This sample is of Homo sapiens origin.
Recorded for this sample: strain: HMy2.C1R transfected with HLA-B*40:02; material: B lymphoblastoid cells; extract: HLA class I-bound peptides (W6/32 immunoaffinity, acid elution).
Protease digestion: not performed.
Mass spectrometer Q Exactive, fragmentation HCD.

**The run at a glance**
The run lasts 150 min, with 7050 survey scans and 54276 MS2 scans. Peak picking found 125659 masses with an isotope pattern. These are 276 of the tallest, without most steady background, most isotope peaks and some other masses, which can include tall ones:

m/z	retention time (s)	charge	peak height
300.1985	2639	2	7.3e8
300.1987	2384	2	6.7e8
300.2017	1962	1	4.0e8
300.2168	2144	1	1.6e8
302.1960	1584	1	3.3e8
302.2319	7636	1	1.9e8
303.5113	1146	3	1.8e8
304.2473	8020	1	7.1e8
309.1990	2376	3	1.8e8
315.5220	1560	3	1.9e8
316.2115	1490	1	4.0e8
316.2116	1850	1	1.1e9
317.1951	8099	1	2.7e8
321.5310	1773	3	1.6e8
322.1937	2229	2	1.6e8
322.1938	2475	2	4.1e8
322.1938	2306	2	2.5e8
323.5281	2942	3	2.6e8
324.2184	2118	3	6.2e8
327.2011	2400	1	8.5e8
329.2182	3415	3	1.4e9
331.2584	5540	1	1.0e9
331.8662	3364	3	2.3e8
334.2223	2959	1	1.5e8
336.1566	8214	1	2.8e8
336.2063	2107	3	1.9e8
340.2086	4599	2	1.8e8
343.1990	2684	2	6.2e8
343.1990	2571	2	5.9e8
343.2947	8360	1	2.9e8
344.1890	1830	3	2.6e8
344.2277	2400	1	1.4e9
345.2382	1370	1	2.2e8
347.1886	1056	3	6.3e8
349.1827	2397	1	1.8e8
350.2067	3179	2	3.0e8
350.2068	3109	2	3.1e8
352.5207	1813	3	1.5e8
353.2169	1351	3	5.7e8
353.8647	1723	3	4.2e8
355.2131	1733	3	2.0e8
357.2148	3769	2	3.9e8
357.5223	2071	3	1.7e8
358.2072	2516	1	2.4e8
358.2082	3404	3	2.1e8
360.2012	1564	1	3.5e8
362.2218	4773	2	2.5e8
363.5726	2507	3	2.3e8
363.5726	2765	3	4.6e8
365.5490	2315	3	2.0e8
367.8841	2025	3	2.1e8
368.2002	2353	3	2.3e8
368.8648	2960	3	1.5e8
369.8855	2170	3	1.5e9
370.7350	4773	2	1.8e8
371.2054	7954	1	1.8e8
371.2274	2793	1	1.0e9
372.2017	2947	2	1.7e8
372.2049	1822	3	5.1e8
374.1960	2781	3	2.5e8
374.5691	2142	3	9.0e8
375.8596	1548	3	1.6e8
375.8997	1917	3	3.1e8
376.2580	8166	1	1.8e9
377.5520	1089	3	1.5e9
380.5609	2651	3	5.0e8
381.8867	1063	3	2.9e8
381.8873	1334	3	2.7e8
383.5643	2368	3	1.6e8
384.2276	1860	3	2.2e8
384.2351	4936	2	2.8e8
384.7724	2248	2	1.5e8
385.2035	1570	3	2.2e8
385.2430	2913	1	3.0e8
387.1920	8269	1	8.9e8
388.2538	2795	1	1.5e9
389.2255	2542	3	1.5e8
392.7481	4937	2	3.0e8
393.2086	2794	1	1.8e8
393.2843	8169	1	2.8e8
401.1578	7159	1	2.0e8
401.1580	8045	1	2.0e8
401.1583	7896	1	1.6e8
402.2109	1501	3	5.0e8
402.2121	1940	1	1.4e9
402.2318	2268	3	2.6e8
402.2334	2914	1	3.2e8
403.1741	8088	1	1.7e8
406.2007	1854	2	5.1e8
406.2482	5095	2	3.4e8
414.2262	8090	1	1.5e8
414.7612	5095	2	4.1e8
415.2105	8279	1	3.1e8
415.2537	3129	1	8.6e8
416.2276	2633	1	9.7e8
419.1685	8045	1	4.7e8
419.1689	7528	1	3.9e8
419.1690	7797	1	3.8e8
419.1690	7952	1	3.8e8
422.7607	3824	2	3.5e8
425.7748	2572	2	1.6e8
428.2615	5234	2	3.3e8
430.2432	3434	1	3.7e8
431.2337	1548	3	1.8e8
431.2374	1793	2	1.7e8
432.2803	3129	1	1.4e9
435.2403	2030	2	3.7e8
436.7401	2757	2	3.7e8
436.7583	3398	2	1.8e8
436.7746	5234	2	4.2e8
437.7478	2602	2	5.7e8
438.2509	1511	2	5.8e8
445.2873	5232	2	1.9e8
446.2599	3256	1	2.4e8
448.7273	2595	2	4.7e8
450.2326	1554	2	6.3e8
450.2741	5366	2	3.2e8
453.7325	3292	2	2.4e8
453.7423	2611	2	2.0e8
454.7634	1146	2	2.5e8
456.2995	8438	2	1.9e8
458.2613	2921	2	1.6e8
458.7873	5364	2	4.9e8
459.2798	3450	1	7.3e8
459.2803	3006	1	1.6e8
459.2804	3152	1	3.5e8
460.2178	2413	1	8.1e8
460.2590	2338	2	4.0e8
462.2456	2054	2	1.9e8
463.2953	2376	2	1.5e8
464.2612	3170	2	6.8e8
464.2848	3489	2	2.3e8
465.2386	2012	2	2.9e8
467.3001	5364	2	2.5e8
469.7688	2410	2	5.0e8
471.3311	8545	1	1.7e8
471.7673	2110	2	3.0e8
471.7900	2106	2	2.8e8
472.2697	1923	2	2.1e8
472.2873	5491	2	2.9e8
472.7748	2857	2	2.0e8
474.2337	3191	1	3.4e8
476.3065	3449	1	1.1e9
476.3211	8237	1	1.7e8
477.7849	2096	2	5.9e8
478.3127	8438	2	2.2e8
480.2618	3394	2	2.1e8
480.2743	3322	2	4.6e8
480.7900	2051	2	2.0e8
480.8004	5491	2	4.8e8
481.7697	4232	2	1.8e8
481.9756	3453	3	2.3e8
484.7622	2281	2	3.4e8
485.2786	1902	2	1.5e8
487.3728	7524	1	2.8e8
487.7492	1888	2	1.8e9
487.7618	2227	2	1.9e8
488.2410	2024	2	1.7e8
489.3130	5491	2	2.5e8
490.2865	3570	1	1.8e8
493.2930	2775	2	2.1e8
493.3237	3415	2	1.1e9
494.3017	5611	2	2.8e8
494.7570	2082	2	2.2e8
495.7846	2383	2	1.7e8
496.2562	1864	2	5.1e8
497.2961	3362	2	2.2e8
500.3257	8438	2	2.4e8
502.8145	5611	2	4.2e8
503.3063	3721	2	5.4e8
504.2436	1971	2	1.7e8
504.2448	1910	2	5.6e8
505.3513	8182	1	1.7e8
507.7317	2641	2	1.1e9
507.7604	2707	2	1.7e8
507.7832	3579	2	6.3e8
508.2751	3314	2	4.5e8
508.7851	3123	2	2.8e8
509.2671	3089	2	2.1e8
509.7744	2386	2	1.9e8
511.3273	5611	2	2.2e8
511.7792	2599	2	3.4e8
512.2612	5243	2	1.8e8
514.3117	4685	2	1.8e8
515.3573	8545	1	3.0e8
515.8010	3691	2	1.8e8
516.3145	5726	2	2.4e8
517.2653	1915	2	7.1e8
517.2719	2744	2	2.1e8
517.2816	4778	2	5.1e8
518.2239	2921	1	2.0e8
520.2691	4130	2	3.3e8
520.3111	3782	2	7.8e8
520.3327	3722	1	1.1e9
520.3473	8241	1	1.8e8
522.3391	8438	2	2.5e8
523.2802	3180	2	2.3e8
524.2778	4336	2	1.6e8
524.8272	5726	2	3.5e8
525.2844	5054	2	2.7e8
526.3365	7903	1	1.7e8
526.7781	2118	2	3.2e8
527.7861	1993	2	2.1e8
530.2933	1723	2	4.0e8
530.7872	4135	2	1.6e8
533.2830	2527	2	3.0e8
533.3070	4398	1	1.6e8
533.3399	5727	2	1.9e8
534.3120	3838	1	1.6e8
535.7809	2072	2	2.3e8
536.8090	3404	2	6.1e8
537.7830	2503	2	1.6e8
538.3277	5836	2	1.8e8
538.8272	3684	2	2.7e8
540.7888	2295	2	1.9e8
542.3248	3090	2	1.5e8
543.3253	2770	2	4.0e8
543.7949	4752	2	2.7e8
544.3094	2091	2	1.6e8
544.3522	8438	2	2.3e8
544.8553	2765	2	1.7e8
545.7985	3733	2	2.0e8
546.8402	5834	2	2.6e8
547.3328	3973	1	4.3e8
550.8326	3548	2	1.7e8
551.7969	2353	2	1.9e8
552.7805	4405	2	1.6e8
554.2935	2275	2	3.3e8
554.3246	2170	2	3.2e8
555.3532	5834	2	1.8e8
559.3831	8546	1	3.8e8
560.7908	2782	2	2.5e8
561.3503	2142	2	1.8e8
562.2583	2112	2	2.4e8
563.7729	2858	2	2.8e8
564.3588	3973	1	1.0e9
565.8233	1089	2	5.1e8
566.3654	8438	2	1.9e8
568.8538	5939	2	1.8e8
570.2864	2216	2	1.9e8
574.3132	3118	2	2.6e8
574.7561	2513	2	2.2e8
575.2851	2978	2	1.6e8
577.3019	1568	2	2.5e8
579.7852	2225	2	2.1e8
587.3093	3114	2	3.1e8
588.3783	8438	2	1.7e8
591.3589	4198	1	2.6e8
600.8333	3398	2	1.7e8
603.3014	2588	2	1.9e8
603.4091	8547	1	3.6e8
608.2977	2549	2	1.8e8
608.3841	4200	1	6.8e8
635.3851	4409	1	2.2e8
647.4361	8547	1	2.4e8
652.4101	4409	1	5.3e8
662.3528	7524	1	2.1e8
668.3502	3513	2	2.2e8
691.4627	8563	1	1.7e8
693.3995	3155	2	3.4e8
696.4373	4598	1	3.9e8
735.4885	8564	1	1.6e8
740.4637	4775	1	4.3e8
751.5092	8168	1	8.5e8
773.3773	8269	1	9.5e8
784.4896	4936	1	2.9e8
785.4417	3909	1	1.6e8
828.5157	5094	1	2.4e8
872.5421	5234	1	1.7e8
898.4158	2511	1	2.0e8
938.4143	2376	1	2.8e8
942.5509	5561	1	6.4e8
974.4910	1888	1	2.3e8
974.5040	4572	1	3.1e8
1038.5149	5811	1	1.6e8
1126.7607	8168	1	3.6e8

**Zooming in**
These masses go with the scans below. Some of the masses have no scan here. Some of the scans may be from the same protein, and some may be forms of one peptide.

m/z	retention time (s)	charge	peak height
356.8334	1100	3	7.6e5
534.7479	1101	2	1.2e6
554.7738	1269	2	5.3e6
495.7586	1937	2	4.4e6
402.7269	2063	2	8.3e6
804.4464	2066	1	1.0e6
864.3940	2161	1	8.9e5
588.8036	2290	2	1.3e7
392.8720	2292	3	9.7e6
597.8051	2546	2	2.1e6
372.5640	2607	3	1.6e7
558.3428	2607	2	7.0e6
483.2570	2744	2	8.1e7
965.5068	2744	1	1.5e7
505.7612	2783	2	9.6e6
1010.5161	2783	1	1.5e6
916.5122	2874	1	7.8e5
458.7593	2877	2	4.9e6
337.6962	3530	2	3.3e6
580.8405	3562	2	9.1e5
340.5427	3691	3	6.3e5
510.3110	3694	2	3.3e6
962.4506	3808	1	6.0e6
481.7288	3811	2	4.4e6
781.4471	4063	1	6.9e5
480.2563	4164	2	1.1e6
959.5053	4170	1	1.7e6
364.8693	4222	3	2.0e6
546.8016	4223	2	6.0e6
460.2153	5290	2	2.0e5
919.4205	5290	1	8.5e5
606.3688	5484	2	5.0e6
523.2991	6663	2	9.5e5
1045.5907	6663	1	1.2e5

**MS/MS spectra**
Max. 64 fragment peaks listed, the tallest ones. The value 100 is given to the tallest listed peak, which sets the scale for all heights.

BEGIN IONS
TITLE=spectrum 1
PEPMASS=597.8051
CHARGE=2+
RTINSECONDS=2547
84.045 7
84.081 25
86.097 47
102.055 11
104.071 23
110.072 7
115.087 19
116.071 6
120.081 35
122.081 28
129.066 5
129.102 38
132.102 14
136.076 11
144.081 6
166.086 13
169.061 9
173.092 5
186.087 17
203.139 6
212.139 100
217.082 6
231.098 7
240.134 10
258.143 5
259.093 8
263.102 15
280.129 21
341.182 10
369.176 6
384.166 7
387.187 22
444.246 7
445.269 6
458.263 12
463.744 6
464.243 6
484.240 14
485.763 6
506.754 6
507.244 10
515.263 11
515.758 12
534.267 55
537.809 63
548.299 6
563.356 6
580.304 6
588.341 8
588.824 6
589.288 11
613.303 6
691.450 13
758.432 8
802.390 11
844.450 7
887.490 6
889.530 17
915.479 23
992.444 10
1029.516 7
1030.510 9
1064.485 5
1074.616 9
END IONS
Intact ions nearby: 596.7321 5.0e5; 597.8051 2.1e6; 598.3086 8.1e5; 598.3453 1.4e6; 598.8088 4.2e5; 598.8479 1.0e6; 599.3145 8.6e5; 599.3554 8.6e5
Possible peptides:
1) KEKTGEEINF, probability 0.90
Source protein: Double-strand break repair protein MRE11 (MRE11, P49959)
Annotation:
84.045 → imm E-18
84.081 → imm K-17
86.097 → imm L/I
102.055 → imm E
120.081 → imm F
166.086 → y1
240.134 → b2-18
258.143 → b2
263.102 → y2-17
280.129 → y2
506.754 → b9-17^2
515.263 → b9^2
589.288 → parent-17^2
802.390 → b7
915.479 → b8
1029.516 → b9
1030.510 → b9 M+1

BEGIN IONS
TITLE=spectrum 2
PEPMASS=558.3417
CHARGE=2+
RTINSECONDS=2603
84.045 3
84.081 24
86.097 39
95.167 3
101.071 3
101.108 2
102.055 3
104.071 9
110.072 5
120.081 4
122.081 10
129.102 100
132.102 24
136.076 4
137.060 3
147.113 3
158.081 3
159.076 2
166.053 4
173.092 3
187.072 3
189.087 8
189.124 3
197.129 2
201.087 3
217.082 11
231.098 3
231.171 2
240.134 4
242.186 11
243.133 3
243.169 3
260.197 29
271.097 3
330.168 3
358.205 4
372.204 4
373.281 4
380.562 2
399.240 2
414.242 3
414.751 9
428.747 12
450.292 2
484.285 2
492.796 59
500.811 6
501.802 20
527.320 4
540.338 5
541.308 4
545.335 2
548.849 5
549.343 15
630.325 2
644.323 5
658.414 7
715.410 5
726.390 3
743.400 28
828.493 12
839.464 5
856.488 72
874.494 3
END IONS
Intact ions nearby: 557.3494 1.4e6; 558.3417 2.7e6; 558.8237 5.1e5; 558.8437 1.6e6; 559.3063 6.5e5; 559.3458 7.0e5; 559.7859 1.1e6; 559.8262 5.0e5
Possible peptides:
1) KERESILKL, probability 0.99
Source protein: Transcriptional adapter 3 (TADA3, O75528)
Annotation:
84.045 → imm E-18
84.081 → imm K-17
86.097 → imm L/I
101.108 → a1
102.055 → imm E
132.102 → y1
189.087 → int ES-28
217.082 → int ES
240.134 → b2-18
242.186 → y2-18
243.169 → y2-17
260.197 → y2
330.168 → int ESI
372.204 → b6^2
373.281 → y3
414.242 → b3
428.747 → b7^2
484.285 → b8-17^2
492.796 → b8^2
549.343 → parent-18^2
630.325 → b5
715.410 → a6
743.400 → b6
828.493 → a7
839.464 → b7-17
856.488 → b7

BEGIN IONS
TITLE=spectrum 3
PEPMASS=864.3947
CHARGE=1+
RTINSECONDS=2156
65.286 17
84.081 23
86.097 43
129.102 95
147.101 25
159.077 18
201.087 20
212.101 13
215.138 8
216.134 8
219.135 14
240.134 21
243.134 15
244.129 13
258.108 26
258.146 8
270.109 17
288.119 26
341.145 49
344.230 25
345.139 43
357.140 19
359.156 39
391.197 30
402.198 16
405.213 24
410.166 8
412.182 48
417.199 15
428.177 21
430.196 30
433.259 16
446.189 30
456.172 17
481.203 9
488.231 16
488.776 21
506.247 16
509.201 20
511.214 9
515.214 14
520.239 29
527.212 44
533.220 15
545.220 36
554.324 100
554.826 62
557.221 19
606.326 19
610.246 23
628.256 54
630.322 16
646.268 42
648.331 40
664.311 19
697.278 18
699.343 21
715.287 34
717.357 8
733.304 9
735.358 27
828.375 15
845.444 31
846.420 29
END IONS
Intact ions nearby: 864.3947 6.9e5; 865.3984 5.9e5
Possible peptides:
1) AEGTADTSL, probability 0.99
Source protein: F-box only protein 46 (FBXO46, Q6PJ61)
Annotation:
86.097 → imm L/I
201.087 → b2
219.135 → y2
258.108 → b3
270.109 → int EGT-18
288.119 → int EGT
341.145 → b4-18
345.139 → int GTAD
359.156 → b4
402.198 → a5
412.182 → b5-18
417.199 → y4-18
430.196 → b5
488.231 → y5-18
506.247 → y5
527.212 → b6-18
545.220 → b6
628.256 → b7-18
646.268 → b7
664.311 → y7
715.287 → b8-18
733.304 → b8

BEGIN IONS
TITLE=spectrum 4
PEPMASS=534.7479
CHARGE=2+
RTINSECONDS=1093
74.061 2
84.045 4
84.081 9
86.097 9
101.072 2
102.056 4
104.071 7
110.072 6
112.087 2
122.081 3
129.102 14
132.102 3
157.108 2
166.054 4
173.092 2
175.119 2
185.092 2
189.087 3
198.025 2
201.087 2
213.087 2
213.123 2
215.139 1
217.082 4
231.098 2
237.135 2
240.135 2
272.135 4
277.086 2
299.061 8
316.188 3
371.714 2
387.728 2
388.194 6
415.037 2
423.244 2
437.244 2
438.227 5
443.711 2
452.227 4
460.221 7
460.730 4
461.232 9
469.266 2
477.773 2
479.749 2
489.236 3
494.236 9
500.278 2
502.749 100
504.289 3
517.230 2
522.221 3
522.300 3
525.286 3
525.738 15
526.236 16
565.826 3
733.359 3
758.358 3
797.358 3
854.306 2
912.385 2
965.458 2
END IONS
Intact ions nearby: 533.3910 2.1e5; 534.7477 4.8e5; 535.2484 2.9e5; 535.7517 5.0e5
Possible peptides:
1) RDYSPRQM(+15.99), probability 0.99
Source protein: Histidine--tRNA ligase, cytoplasmic (HARS1, P12081)
Annotation:
84.045 → imm Q-17
101.072 → imm Q
102.056 → y1-64
112.087 → imm R-17
166.054 → y1
272.135 → b2
277.086 → y2-17
388.194 → b6^2
443.711 → b7-17^2
452.227 → b7^2
494.236 → a4
502.749 → parent-64^2
522.221 → b4
525.738 → parent-18^2
526.236 → parent-17^2
733.359 → y6-64
758.358 → b6-17
797.358 → y6
912.385 → y7

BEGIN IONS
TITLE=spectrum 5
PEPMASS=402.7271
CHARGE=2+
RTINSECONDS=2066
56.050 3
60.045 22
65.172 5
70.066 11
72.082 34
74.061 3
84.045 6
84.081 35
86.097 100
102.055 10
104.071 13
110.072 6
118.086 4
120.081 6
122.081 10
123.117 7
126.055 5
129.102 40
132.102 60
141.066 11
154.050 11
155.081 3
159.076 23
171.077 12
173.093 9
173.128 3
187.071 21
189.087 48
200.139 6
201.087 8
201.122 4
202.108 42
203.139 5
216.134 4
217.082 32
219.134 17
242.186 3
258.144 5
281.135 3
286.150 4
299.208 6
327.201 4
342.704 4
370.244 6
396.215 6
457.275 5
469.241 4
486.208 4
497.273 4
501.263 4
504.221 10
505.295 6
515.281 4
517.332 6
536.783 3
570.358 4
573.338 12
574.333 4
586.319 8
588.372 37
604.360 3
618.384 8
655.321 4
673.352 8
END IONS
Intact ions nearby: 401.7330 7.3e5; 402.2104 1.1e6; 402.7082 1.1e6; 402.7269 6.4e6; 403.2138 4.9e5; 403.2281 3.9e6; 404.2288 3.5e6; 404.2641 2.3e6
Possible peptides:
1) SEAKVASL, probability 0.99
Source protein: Coiled-coil domain-containing protein 34 (CCDC34, Q96HJ3)
Annotation:
60.045 → a1
72.082 → imm V
84.045 → imm E-18
84.081 → imm K-17
86.097 → imm L/I
102.055 → imm E
132.102 → y1
141.066 → int AS-18
159.076 → int AS
173.093 → int EA-28
189.087 → a2
200.139 → int AK
201.087 → int EA
201.122 → y2-18
217.082 → b2
219.134 → y2
258.144 → b5^2
299.208 → int AKV
370.244 → int AKVA
497.273 → b5-18
515.281 → b5
517.332 → y5
570.358 → y6-18
586.319 → b6
588.372 → y6
673.352 → b7

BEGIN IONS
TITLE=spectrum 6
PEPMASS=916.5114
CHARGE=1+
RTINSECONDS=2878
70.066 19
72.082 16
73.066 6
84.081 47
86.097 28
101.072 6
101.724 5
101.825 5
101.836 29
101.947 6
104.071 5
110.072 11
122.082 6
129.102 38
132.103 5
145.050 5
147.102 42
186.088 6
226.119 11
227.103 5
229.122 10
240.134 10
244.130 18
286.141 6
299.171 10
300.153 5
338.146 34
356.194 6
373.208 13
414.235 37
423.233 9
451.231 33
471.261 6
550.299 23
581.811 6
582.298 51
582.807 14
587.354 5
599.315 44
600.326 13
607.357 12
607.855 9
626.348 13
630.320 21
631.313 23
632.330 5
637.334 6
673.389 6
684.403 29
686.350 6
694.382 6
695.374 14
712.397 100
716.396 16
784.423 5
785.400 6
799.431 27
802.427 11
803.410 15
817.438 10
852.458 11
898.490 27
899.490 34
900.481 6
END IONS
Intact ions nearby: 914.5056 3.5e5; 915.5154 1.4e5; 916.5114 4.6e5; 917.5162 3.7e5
Possible peptides:
1) KDAVGQISV, probability 0.95
Source protein: Protein unc-13 homolog C (UNC13C, Q8NB66)
Annotation:
72.082 → imm V
84.081 → imm K-17
86.097 → imm L/I
101.072 → imm Q
244.130 → b2
286.141 → int DAV
299.171 → int GQI
356.194 → int AVGQ
414.235 → b4
471.261 → b5
599.315 → b6
673.389 → y7
684.403 → a7
694.382 → b7-18
695.374 → b7-17
712.397 → b7
799.431 → b8
899.490 → parent-17

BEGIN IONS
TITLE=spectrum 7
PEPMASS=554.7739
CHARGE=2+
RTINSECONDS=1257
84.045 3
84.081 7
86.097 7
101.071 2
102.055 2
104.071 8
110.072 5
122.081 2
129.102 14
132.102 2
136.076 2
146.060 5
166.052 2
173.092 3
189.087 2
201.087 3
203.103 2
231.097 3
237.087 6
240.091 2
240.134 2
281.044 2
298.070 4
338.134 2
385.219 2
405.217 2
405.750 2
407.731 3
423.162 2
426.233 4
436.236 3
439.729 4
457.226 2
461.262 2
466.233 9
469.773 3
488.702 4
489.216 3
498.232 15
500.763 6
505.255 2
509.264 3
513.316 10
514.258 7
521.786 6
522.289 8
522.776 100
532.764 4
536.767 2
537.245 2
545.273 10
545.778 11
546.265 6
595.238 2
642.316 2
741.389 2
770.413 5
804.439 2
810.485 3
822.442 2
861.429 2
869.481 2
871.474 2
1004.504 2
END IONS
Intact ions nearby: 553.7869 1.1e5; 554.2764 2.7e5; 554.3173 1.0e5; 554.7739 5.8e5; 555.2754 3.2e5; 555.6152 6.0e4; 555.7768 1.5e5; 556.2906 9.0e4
Possible peptides: unidentified

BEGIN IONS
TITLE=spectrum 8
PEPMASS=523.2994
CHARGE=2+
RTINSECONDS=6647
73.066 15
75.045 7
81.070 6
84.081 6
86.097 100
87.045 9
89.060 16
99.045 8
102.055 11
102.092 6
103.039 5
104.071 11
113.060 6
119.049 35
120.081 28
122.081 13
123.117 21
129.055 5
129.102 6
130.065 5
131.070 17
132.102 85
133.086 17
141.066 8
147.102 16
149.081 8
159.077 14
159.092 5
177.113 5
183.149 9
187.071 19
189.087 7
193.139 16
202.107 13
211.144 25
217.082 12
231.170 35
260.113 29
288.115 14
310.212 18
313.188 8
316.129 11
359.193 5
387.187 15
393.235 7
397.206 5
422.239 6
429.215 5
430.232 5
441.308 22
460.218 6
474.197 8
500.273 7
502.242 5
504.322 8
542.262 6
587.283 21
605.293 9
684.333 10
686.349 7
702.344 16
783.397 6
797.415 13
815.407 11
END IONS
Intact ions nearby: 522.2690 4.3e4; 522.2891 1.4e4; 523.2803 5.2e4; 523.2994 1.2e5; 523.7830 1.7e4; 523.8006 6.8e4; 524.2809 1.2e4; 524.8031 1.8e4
Possible peptides:
1) GEFGTIPLVL, probability 0.99
Source protein: CCR4-NOT transcription complex subunit 6 (CNOT6, Q9ULM6)
Annotation:
86.097 → imm L/I
102.055 → imm E
120.081 → imm F
132.102 → y1
159.077 → a2
183.149 → int IP-28
187.071 → b2
211.144 → int IP
231.170 → y2
310.212 → int PLV
316.129 → b3-18
441.308 → y4
474.197 → b5-18
587.283 → b6-18
605.293 → b6
684.333 → b7-18
702.344 → b7
797.415 → b8-18

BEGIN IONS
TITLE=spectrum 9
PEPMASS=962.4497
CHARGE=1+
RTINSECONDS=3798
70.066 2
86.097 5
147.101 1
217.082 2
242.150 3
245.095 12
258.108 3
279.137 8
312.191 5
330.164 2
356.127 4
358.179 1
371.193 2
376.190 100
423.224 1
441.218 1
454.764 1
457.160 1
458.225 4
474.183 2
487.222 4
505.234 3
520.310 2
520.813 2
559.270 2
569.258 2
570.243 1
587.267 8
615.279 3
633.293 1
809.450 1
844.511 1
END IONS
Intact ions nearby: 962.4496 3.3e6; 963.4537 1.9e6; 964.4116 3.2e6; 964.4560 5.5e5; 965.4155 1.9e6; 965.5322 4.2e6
Possible peptides:
1) TDIQEPM(+15.99)L, probability 0.99
Source protein: Ubiquilin-1 (UBQLN1, Q9UMX0) (or a close relative)
Annotation:
70.066 → imm P
86.097 → imm L/I
217.082 → b2
242.150 → int IQ
245.095 → int PM(+15.99)
258.108 → int QE
279.137 → y2
312.191 → y3-64
330.164 → b3
358.179 → y3-18
371.193 → int IQE
376.190 → y3
458.225 → b4
487.222 → y4-18
505.234 → y4
559.270 → a5
569.258 → b5-18
570.243 → b5-17
587.267 → b5
615.279 → y5-18
633.293 → y5

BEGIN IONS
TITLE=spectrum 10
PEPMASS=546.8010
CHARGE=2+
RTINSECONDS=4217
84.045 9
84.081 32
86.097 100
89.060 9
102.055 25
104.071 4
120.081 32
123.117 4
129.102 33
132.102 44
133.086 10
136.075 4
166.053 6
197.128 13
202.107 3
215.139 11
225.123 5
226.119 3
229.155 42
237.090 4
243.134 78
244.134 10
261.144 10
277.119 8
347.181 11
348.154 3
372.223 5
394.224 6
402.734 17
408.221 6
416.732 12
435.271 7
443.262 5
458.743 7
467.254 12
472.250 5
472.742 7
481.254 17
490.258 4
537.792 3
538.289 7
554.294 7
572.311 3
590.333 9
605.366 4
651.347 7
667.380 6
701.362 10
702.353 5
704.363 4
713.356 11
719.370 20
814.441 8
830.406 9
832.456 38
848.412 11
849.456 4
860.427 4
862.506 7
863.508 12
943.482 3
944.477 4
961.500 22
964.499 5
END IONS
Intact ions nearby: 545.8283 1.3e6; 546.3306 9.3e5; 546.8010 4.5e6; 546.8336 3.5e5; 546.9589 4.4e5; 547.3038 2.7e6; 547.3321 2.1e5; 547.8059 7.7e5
Possible peptides:
1) KDKAFELEL, probability 0.99
Source protein: Proteasome subunit alpha type-3 (PSMA3, P25788)
Annotation:
84.045 → imm E-18
84.081 → imm K-17
86.097 → imm L/I
102.055 → imm E
120.081 → imm F
132.102 → y1
226.119 → b2-18
243.134 → y2-18
261.144 → y2
277.119 → int FE
348.154 → int AFE
372.223 → b3
408.221 → b7-17^2
416.732 → b7^2
443.262 → b4
472.250 → b8-18^2
472.742 → b8-17^2
481.254 → b8^2
537.792 → parent-18^2
538.289 → parent-17^2
590.333 → b5
701.362 → b6-18
719.370 → b6
814.441 → b7-18
832.456 → b7
943.482 → b8-18
944.477 → b8-17
961.500 → b8
964.499 → y8

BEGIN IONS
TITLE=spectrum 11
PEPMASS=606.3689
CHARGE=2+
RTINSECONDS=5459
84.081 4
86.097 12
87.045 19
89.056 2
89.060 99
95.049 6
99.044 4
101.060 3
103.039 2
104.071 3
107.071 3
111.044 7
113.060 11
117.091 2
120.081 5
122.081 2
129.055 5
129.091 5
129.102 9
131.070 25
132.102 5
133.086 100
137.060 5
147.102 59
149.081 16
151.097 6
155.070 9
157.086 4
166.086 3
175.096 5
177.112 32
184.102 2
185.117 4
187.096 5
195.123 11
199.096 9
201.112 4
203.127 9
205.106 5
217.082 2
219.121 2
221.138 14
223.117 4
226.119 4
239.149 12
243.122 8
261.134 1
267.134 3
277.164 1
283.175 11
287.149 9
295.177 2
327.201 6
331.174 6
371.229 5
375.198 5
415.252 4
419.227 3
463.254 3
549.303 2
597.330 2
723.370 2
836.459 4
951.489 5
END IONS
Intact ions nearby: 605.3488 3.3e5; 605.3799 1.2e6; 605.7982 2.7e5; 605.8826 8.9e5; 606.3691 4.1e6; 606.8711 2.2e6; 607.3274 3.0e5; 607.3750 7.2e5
Possible peptides: unknown

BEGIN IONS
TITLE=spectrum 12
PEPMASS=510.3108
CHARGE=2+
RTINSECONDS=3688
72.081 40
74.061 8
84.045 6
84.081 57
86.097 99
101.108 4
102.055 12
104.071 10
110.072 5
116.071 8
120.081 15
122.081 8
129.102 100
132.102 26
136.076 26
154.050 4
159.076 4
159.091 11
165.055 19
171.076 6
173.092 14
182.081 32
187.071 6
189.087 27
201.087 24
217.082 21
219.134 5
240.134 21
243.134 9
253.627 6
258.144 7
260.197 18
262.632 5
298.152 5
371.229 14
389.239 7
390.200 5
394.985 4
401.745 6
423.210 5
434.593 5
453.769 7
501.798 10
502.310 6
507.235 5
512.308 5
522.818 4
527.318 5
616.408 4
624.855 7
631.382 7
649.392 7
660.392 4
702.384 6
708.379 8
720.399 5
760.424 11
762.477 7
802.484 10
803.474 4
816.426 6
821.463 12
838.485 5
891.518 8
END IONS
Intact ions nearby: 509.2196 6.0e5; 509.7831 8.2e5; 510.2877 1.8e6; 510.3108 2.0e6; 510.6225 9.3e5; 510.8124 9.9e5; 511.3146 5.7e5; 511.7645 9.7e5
Possible peptides:
1) KEIFIEKL, probability 0.99
Source protein: Thyroid receptor-interacting protein 11 (TRIP11, Q15643)
Annotation:
84.045 → imm E-18
84.081 → imm K-17
86.097 → imm L/I
101.108 → a1
102.055 → imm E
120.081 → imm F
132.102 → y1
240.134 → b2-18
258.144 → b2
260.197 → y2
371.229 → b3
389.239 → y3
390.200 → int EIF
501.798 → parent-17^2
631.382 → b5
649.392 → y5
760.424 → b6
762.477 → y6
891.518 → y7

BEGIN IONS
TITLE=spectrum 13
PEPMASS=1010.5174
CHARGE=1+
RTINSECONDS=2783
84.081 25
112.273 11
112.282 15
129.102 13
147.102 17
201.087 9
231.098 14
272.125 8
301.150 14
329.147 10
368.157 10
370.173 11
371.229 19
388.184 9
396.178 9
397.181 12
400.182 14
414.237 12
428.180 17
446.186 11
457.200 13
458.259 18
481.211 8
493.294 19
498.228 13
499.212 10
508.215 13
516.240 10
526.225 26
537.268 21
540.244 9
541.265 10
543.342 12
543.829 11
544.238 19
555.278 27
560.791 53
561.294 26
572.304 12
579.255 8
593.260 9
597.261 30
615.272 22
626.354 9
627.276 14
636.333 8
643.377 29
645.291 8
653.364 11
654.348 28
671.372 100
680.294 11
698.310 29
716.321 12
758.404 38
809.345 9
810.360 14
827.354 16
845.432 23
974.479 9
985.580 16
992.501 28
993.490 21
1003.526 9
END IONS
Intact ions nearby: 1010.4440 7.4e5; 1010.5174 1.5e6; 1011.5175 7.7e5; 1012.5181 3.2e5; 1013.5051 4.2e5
Possible peptides:
1) KEISNVSSF, probability 0.99
Source protein: Zinc finger protein Rlf (RLF, Q13129)
Annotation:
84.081 → imm K-17
301.150 → int SNV
371.229 → b3
388.184 → int SNVS
414.237 → int ISNV
458.259 → b4
555.278 → b5-17
572.304 → b5
643.377 → a6
653.364 → b6-18
654.348 → b6-17
671.372 → b6
758.404 → b7
845.432 → b8
992.501 → parent-18
993.490 → parent-17

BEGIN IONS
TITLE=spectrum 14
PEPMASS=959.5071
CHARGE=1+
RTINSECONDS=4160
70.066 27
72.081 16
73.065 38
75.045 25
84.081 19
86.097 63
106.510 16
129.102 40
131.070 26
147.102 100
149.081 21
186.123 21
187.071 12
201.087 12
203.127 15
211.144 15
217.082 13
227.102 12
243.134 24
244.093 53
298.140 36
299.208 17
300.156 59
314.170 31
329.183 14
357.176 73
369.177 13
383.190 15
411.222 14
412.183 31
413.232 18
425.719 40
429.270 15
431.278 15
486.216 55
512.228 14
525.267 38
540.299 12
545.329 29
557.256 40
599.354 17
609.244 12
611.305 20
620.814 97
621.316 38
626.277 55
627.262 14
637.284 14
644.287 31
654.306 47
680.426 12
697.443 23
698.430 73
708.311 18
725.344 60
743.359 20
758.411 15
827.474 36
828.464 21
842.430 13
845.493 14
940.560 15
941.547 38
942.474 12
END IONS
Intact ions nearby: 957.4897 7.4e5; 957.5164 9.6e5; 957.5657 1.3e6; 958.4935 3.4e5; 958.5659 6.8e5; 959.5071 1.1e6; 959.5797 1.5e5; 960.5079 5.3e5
Possible peptides:
1) NELEASVVV, probability 0.99
Source protein: MAP kinase-interacting serine/threonine-protein kinase 2 (MKNK2, Q9HBH9)
Annotation:
72.081 → imm V
86.097 → imm L/I
244.093 → b2
314.170 → int LEA
329.183 → a3
357.176 → b3
486.216 → b4
557.256 → b5
626.277 → b6-18
627.262 → b6-17
644.287 → b6
725.344 → b7-18
743.359 → b7
842.430 → b8
942.474 → parent-17

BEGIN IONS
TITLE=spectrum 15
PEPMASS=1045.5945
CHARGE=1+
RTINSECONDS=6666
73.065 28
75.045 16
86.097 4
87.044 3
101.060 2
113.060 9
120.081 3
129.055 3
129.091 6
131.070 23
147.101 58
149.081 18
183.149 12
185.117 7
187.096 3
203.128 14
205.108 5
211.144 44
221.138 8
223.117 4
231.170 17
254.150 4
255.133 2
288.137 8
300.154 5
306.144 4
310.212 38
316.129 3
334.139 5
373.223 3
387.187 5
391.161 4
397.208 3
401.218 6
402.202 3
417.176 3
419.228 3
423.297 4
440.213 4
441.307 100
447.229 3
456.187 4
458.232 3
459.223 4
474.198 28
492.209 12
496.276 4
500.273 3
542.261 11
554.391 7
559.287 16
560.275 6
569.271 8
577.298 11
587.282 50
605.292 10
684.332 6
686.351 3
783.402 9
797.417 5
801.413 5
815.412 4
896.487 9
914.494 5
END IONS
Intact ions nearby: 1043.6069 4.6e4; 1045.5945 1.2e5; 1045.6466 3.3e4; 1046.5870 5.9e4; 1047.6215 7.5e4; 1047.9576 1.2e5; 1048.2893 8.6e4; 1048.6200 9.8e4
The same neutral mass as scan 8, at another charge and at about the same time. Recurring here: scan 8's b6, y2 and y4.
Possible peptides:
1) GEFGTIPLVL, probability 0.99
Source protein: CCR4-NOT transcription complex subunit 6 (CNOT6, Q9ULM6)
Annotation:
86.097 → imm L/I
120.081 → imm F
231.170 → y2
306.144 → a3
310.212 → int PLV
334.139 → b3
391.161 → b4
419.228 → int FGTI
423.297 → y4-18
441.307 → y4
474.198 → b5-18
492.209 → b5
554.391 → y5
577.298 → a6
587.282 → b6-18
605.292 → b6
684.332 → b7-18
797.417 → b8-18
896.487 → b9-18
914.494 → b9

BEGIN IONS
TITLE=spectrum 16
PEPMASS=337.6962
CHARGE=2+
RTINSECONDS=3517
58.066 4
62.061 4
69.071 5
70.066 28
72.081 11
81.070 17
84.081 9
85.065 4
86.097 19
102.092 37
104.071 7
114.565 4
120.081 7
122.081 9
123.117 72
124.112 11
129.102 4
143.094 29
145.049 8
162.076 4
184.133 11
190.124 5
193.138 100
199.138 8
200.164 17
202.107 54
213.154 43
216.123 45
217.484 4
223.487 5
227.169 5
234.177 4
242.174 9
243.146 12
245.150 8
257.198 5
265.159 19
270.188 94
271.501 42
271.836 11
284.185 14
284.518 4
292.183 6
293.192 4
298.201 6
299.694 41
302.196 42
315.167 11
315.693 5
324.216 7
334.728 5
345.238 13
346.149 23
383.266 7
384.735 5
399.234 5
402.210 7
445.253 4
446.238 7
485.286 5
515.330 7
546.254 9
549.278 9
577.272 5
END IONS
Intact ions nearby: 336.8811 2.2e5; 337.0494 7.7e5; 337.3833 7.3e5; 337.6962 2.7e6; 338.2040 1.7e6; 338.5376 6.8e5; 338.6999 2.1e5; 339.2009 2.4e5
Possible peptides: no confident match

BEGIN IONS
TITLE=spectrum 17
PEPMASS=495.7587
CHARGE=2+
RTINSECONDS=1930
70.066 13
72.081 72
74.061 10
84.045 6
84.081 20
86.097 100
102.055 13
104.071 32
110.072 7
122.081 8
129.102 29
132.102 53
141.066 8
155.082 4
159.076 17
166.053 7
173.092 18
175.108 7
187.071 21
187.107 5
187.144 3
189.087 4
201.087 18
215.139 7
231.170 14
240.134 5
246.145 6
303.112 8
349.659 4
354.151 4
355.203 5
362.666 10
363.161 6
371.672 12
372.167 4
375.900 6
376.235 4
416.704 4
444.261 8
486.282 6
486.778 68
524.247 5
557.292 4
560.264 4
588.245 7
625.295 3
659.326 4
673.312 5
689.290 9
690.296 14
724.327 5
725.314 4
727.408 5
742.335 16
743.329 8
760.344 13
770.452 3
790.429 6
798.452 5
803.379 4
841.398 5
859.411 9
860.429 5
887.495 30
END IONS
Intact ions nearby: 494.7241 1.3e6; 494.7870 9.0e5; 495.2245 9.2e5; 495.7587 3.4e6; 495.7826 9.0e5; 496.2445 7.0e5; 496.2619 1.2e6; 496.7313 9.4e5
Possible peptides:
1) AEKENTSVL, probability 0.70
Source protein: Transcription initiation factor TFIID subunit 8 (TAF8, Q7Z7C8), if the peptide is right
Annotation:
72.081 → imm V
74.061 → imm T
84.045 → imm E-18
84.081 → imm K-17
86.097 → imm L/I
102.055 → imm E
132.102 → y1
173.092 → a2
187.107 → int SV
189.087 → int TS
201.087 → b2
231.170 → y2
371.672 → b7-18^2
372.167 → b7-17^2
673.312 → b6
742.335 → b7-18
743.329 → b7-17
760.344 → b7
790.429 → y7
841.398 → b8-18
859.411 → b8

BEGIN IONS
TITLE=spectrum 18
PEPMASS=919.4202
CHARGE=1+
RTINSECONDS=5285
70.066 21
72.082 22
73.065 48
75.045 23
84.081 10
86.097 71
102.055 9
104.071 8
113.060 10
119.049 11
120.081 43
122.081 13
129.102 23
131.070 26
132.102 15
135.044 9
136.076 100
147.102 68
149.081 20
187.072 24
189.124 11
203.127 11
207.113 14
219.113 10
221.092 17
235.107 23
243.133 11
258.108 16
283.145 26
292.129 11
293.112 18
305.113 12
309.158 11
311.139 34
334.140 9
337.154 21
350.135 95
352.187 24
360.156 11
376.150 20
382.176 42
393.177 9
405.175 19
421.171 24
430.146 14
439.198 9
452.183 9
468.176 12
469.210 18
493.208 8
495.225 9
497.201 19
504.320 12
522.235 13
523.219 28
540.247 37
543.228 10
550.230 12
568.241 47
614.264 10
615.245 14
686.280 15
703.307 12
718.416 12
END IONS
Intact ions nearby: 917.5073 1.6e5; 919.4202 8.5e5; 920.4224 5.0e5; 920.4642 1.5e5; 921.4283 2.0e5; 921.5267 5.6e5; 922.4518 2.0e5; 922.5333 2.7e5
Possible peptides:
1) GEYFAYGL, probability 0.98
Source protein: Prolyl endopeptidase (PREP, P48147)
Annotation:
86.097 → imm L/I
102.055 → imm E
120.081 → imm F
132.102 → y1
136.076 → imm Y
187.072 → b2
189.124 → y2
292.129 → int AYG
350.135 → b3
352.187 → y3
382.176 → int YFA
439.198 → int FAYG
469.210 → a4
497.201 → b4
540.247 → a5
550.230 → b5-18
568.241 → b5

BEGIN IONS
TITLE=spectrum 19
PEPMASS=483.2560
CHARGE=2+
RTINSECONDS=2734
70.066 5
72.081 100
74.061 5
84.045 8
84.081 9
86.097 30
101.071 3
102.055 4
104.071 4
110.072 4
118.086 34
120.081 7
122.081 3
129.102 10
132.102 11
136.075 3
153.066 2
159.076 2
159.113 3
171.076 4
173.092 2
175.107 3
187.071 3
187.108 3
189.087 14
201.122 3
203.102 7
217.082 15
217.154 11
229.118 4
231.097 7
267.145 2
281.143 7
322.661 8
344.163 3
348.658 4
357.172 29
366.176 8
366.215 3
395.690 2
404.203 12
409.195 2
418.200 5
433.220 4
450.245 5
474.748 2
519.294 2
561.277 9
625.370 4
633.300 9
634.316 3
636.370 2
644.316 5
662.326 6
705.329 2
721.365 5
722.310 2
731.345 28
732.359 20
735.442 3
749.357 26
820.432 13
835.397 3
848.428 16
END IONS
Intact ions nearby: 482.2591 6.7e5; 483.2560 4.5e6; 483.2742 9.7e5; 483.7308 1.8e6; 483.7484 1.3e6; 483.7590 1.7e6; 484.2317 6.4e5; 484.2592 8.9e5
Possible peptides:
1) REFQTSVV, probability 0.99
Source protein: ATP synthase F(0) complex subunit C1, mitochondrial (ATP5MC1, P05496)
Annotation:
72.081 → imm V
74.061 → imm T
84.045 → imm E-18
101.071 → imm Q
102.055 → imm E
118.086 → y1
120.081 → imm F
159.113 → int SV-28
171.076 → int TS-18
187.108 → int SV
189.087 → int TS
217.154 → y2
281.143 → b4^2
322.661 → b5-18^2
366.176 → b6-18^2
433.220 → b3
474.748 → parent-17^2
561.277 → b4
644.316 → b5-18
662.326 → b5
721.365 → a6
731.345 → b6-18
749.357 → b6
820.432 → a7
848.428 → b7

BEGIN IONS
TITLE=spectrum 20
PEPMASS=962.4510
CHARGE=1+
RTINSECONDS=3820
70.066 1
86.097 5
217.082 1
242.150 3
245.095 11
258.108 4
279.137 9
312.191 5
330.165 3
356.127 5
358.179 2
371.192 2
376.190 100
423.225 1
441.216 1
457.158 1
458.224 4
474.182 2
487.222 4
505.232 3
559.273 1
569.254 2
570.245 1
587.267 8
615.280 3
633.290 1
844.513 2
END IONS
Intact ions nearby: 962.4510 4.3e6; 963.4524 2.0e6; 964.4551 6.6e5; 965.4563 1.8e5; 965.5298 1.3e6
Same precursor as scan 9 and at about the same time. Shared peaks include that scan's b2, b3, b4, b5, y2, y3, y4 and y5.
Possible peptides:
1) TDIQEPM(+15.99)L, probability 0.99
Source protein: Ubiquilin-1 (UBQLN1, Q9UMX0) (or a close relative)
Annotation:
70.066 → imm P
86.097 → imm L/I
217.082 → b2
242.150 → int IQ
245.095 → int PM(+15.99)
258.108 → int QE
279.137 → y2
312.191 → y3-64
330.165 → b3
358.179 → y3-18
371.192 → int IQE
376.190 → y3
458.224 → b4
487.222 → y4-18
505.232 → y4
559.273 → a5
569.254 → b5-18
570.245 → b5-17
587.267 → b5
615.280 → y5-18
633.290 → y5

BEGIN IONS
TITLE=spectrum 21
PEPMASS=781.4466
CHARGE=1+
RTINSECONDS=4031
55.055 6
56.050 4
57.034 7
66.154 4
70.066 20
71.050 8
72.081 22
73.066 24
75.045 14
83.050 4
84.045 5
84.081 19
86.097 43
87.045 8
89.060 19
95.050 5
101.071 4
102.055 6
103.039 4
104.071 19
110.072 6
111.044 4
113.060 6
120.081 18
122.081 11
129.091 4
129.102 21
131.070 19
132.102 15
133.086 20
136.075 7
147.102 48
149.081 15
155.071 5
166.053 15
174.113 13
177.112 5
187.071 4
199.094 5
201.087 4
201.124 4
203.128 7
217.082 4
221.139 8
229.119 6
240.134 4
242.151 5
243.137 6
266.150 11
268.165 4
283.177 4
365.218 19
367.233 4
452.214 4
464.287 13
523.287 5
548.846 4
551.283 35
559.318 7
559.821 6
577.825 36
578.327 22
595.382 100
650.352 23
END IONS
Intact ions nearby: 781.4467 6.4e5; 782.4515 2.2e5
Possible peptides:
1) GEPPAVVL, probability 0.95
Source protein: Ribonucleoprotein PTB-binding 2 (RAVER2, Q9HCJ3)
Annotation:
70.066 → imm P
72.081 → imm V
84.045 → imm E-18
86.097 → imm L/I
102.055 → imm E
132.102 → y1
187.071 → b2
266.150 → int PPA
268.165 → int PAV
365.218 → int PPAV
367.233 → int PAVV
452.214 → b5
464.287 → int PPAVV
523.287 → a6
551.283 → b6
595.382 → y6
650.352 → b7

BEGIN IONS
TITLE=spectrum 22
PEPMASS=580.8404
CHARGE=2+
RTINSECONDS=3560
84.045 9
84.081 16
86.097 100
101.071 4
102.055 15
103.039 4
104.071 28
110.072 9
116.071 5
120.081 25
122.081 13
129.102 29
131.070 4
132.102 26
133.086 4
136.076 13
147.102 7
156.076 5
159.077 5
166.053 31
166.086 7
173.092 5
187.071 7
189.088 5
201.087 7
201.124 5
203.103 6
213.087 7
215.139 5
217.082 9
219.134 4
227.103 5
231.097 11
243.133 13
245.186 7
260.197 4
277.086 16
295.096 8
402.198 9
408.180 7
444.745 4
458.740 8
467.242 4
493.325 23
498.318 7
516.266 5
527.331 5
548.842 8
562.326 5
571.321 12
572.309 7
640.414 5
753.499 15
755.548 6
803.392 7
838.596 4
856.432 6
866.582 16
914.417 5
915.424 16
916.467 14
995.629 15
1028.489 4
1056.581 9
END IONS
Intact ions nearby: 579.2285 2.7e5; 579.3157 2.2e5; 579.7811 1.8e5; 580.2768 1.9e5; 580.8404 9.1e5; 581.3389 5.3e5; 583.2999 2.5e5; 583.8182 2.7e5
Possible peptides:
1) KERILILEM(+15.99), probability 0.99
Source protein: Thyroid receptor-interacting protein 11 (TRIP11, Q15643)
Annotation:
84.045 → imm E-18
84.081 → imm K-17
86.097 → imm L/I
102.055 → imm E
166.053 → y1
231.097 → y2-64
277.086 → y2-18
295.096 → y2
408.180 → y3
498.318 → b8^2
527.331 → b4
548.842 → parent-64^2
640.414 → b5
753.499 → b6
866.582 → b7
995.629 → b8

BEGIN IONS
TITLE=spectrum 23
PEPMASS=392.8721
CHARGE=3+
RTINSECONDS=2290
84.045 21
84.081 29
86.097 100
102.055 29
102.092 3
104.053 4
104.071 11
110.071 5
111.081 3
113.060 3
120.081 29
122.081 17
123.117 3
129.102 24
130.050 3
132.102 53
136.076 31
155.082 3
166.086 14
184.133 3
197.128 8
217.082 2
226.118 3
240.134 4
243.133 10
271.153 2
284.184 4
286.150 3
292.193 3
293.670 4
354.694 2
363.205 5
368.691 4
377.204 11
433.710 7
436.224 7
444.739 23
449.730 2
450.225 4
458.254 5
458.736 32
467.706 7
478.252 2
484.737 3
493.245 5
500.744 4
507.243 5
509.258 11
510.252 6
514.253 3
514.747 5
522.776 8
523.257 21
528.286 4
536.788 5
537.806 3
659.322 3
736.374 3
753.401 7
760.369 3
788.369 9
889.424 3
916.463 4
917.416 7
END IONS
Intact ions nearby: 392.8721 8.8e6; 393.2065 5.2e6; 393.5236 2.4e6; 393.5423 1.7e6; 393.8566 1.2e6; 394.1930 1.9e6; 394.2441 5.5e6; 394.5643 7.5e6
Possible peptides:
1) KENRPGAYEL, probability 0.90
Source protein: Protein unc-13 homolog C (UNC13C, Q8NB66)
Annotation:
84.045 → imm E-18
84.081 → imm K-17
86.097 → imm L/I
102.055 → imm E
132.102 → y1
136.076 → imm Y
155.082 → int PG
226.118 → int PGA
240.134 → b2-18
243.133 → y2-18
271.153 → int NR
368.691 → b7-17^2
377.204 → b7^2
449.730 → b8-18^2
450.225 → b8-17^2
458.736 → b8^2
514.253 → b9-18^2
514.747 → b9-17^2
523.257 → b9^2
528.286 → b4
736.374 → b7-17
753.401 → b7
916.463 → b8

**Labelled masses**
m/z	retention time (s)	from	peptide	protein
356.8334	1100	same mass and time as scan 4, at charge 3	RDYSPRQM(+15.99)	HARS1
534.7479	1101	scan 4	RDYSPRQM(+15.99)	HARS1
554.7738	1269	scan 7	not assigned	-
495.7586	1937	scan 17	AEKENTSVL (uncertain)	TAF8, if the peptide is right
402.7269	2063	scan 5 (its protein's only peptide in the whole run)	SEAKVASL	CCDC34 (rests on one peptide)
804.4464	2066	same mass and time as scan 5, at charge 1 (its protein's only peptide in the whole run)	SEAKVASL	CCDC34 (rests on one peptide)
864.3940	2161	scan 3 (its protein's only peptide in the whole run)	AEGTADTSL	FBXO46 (rests on one peptide)
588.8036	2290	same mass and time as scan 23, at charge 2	KENRPGAYEL	UNC13C
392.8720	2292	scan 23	KENRPGAYEL	UNC13C
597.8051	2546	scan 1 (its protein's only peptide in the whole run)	KEKTGEEINF	MRE11 (rests on one peptide)
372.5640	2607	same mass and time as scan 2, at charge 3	KERESILKL	TADA3
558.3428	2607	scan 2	KERESILKL	TADA3
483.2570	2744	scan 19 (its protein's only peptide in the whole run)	REFQTSVV	ATP5MC1 (rests on one peptide)
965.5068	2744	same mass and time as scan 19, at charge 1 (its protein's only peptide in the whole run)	REFQTSVV	ATP5MC1 (rests on one peptide)
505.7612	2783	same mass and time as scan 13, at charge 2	KEISNVSSF	RLF
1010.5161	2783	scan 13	KEISNVSSF	RLF
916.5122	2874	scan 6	KDAVGQISV	UNC13C
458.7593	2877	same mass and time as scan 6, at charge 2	KDAVGQISV	UNC13C
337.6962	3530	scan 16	not assigned	-
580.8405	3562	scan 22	KERILILEM(+15.99)	TRIP11
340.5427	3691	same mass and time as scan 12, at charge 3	KEIFIEKL	TRIP11
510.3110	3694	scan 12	KEIFIEKL	TRIP11
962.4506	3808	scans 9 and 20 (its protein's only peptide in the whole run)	TDIQEPM(+15.99)L	UBQLN1 (or a close relative) (rests on one peptide)
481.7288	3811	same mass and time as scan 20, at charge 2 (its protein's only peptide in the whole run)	TDIQEPM(+15.99)L	UBQLN1 (or a close relative) (rests on one peptide)
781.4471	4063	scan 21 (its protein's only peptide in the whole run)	GEPPAVVL	RAVER2 (rests on one peptide)
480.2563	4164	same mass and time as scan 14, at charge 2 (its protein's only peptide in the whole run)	NELEASVVV	MKNK2 (rests on one peptide)
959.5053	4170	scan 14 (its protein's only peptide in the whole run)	NELEASVVV	MKNK2 (rests on one peptide)
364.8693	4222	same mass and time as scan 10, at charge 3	KDKAFELEL	PSMA3
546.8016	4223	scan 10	KDKAFELEL	PSMA3
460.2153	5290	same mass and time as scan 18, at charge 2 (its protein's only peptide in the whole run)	GEYFAYGL	PREP (rests on one peptide)
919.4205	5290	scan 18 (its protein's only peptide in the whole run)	GEYFAYGL	PREP (rests on one peptide)
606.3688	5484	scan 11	not assigned	-
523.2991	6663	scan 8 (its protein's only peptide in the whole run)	GEFGTIPLVL	CNOT6 (rests on one peptide)
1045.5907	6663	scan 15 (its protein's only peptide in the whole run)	GEFGTIPLVL	CNOT6 (rests on one peptide)

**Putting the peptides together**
- Scans 6 and 23: 2 peptides of Protein unc-13 homolog C (UNC13C, Q8NB66). These scans cover residues 2040-2048 and 2124-2133 of its 2214 residues.
- Scans 12 and 22: 2 peptides of Thyroid receptor-interacting protein 11 (TRIP11, Q15643). These scans cover residues 813-820 and 1448-1456 of its 1979 residues.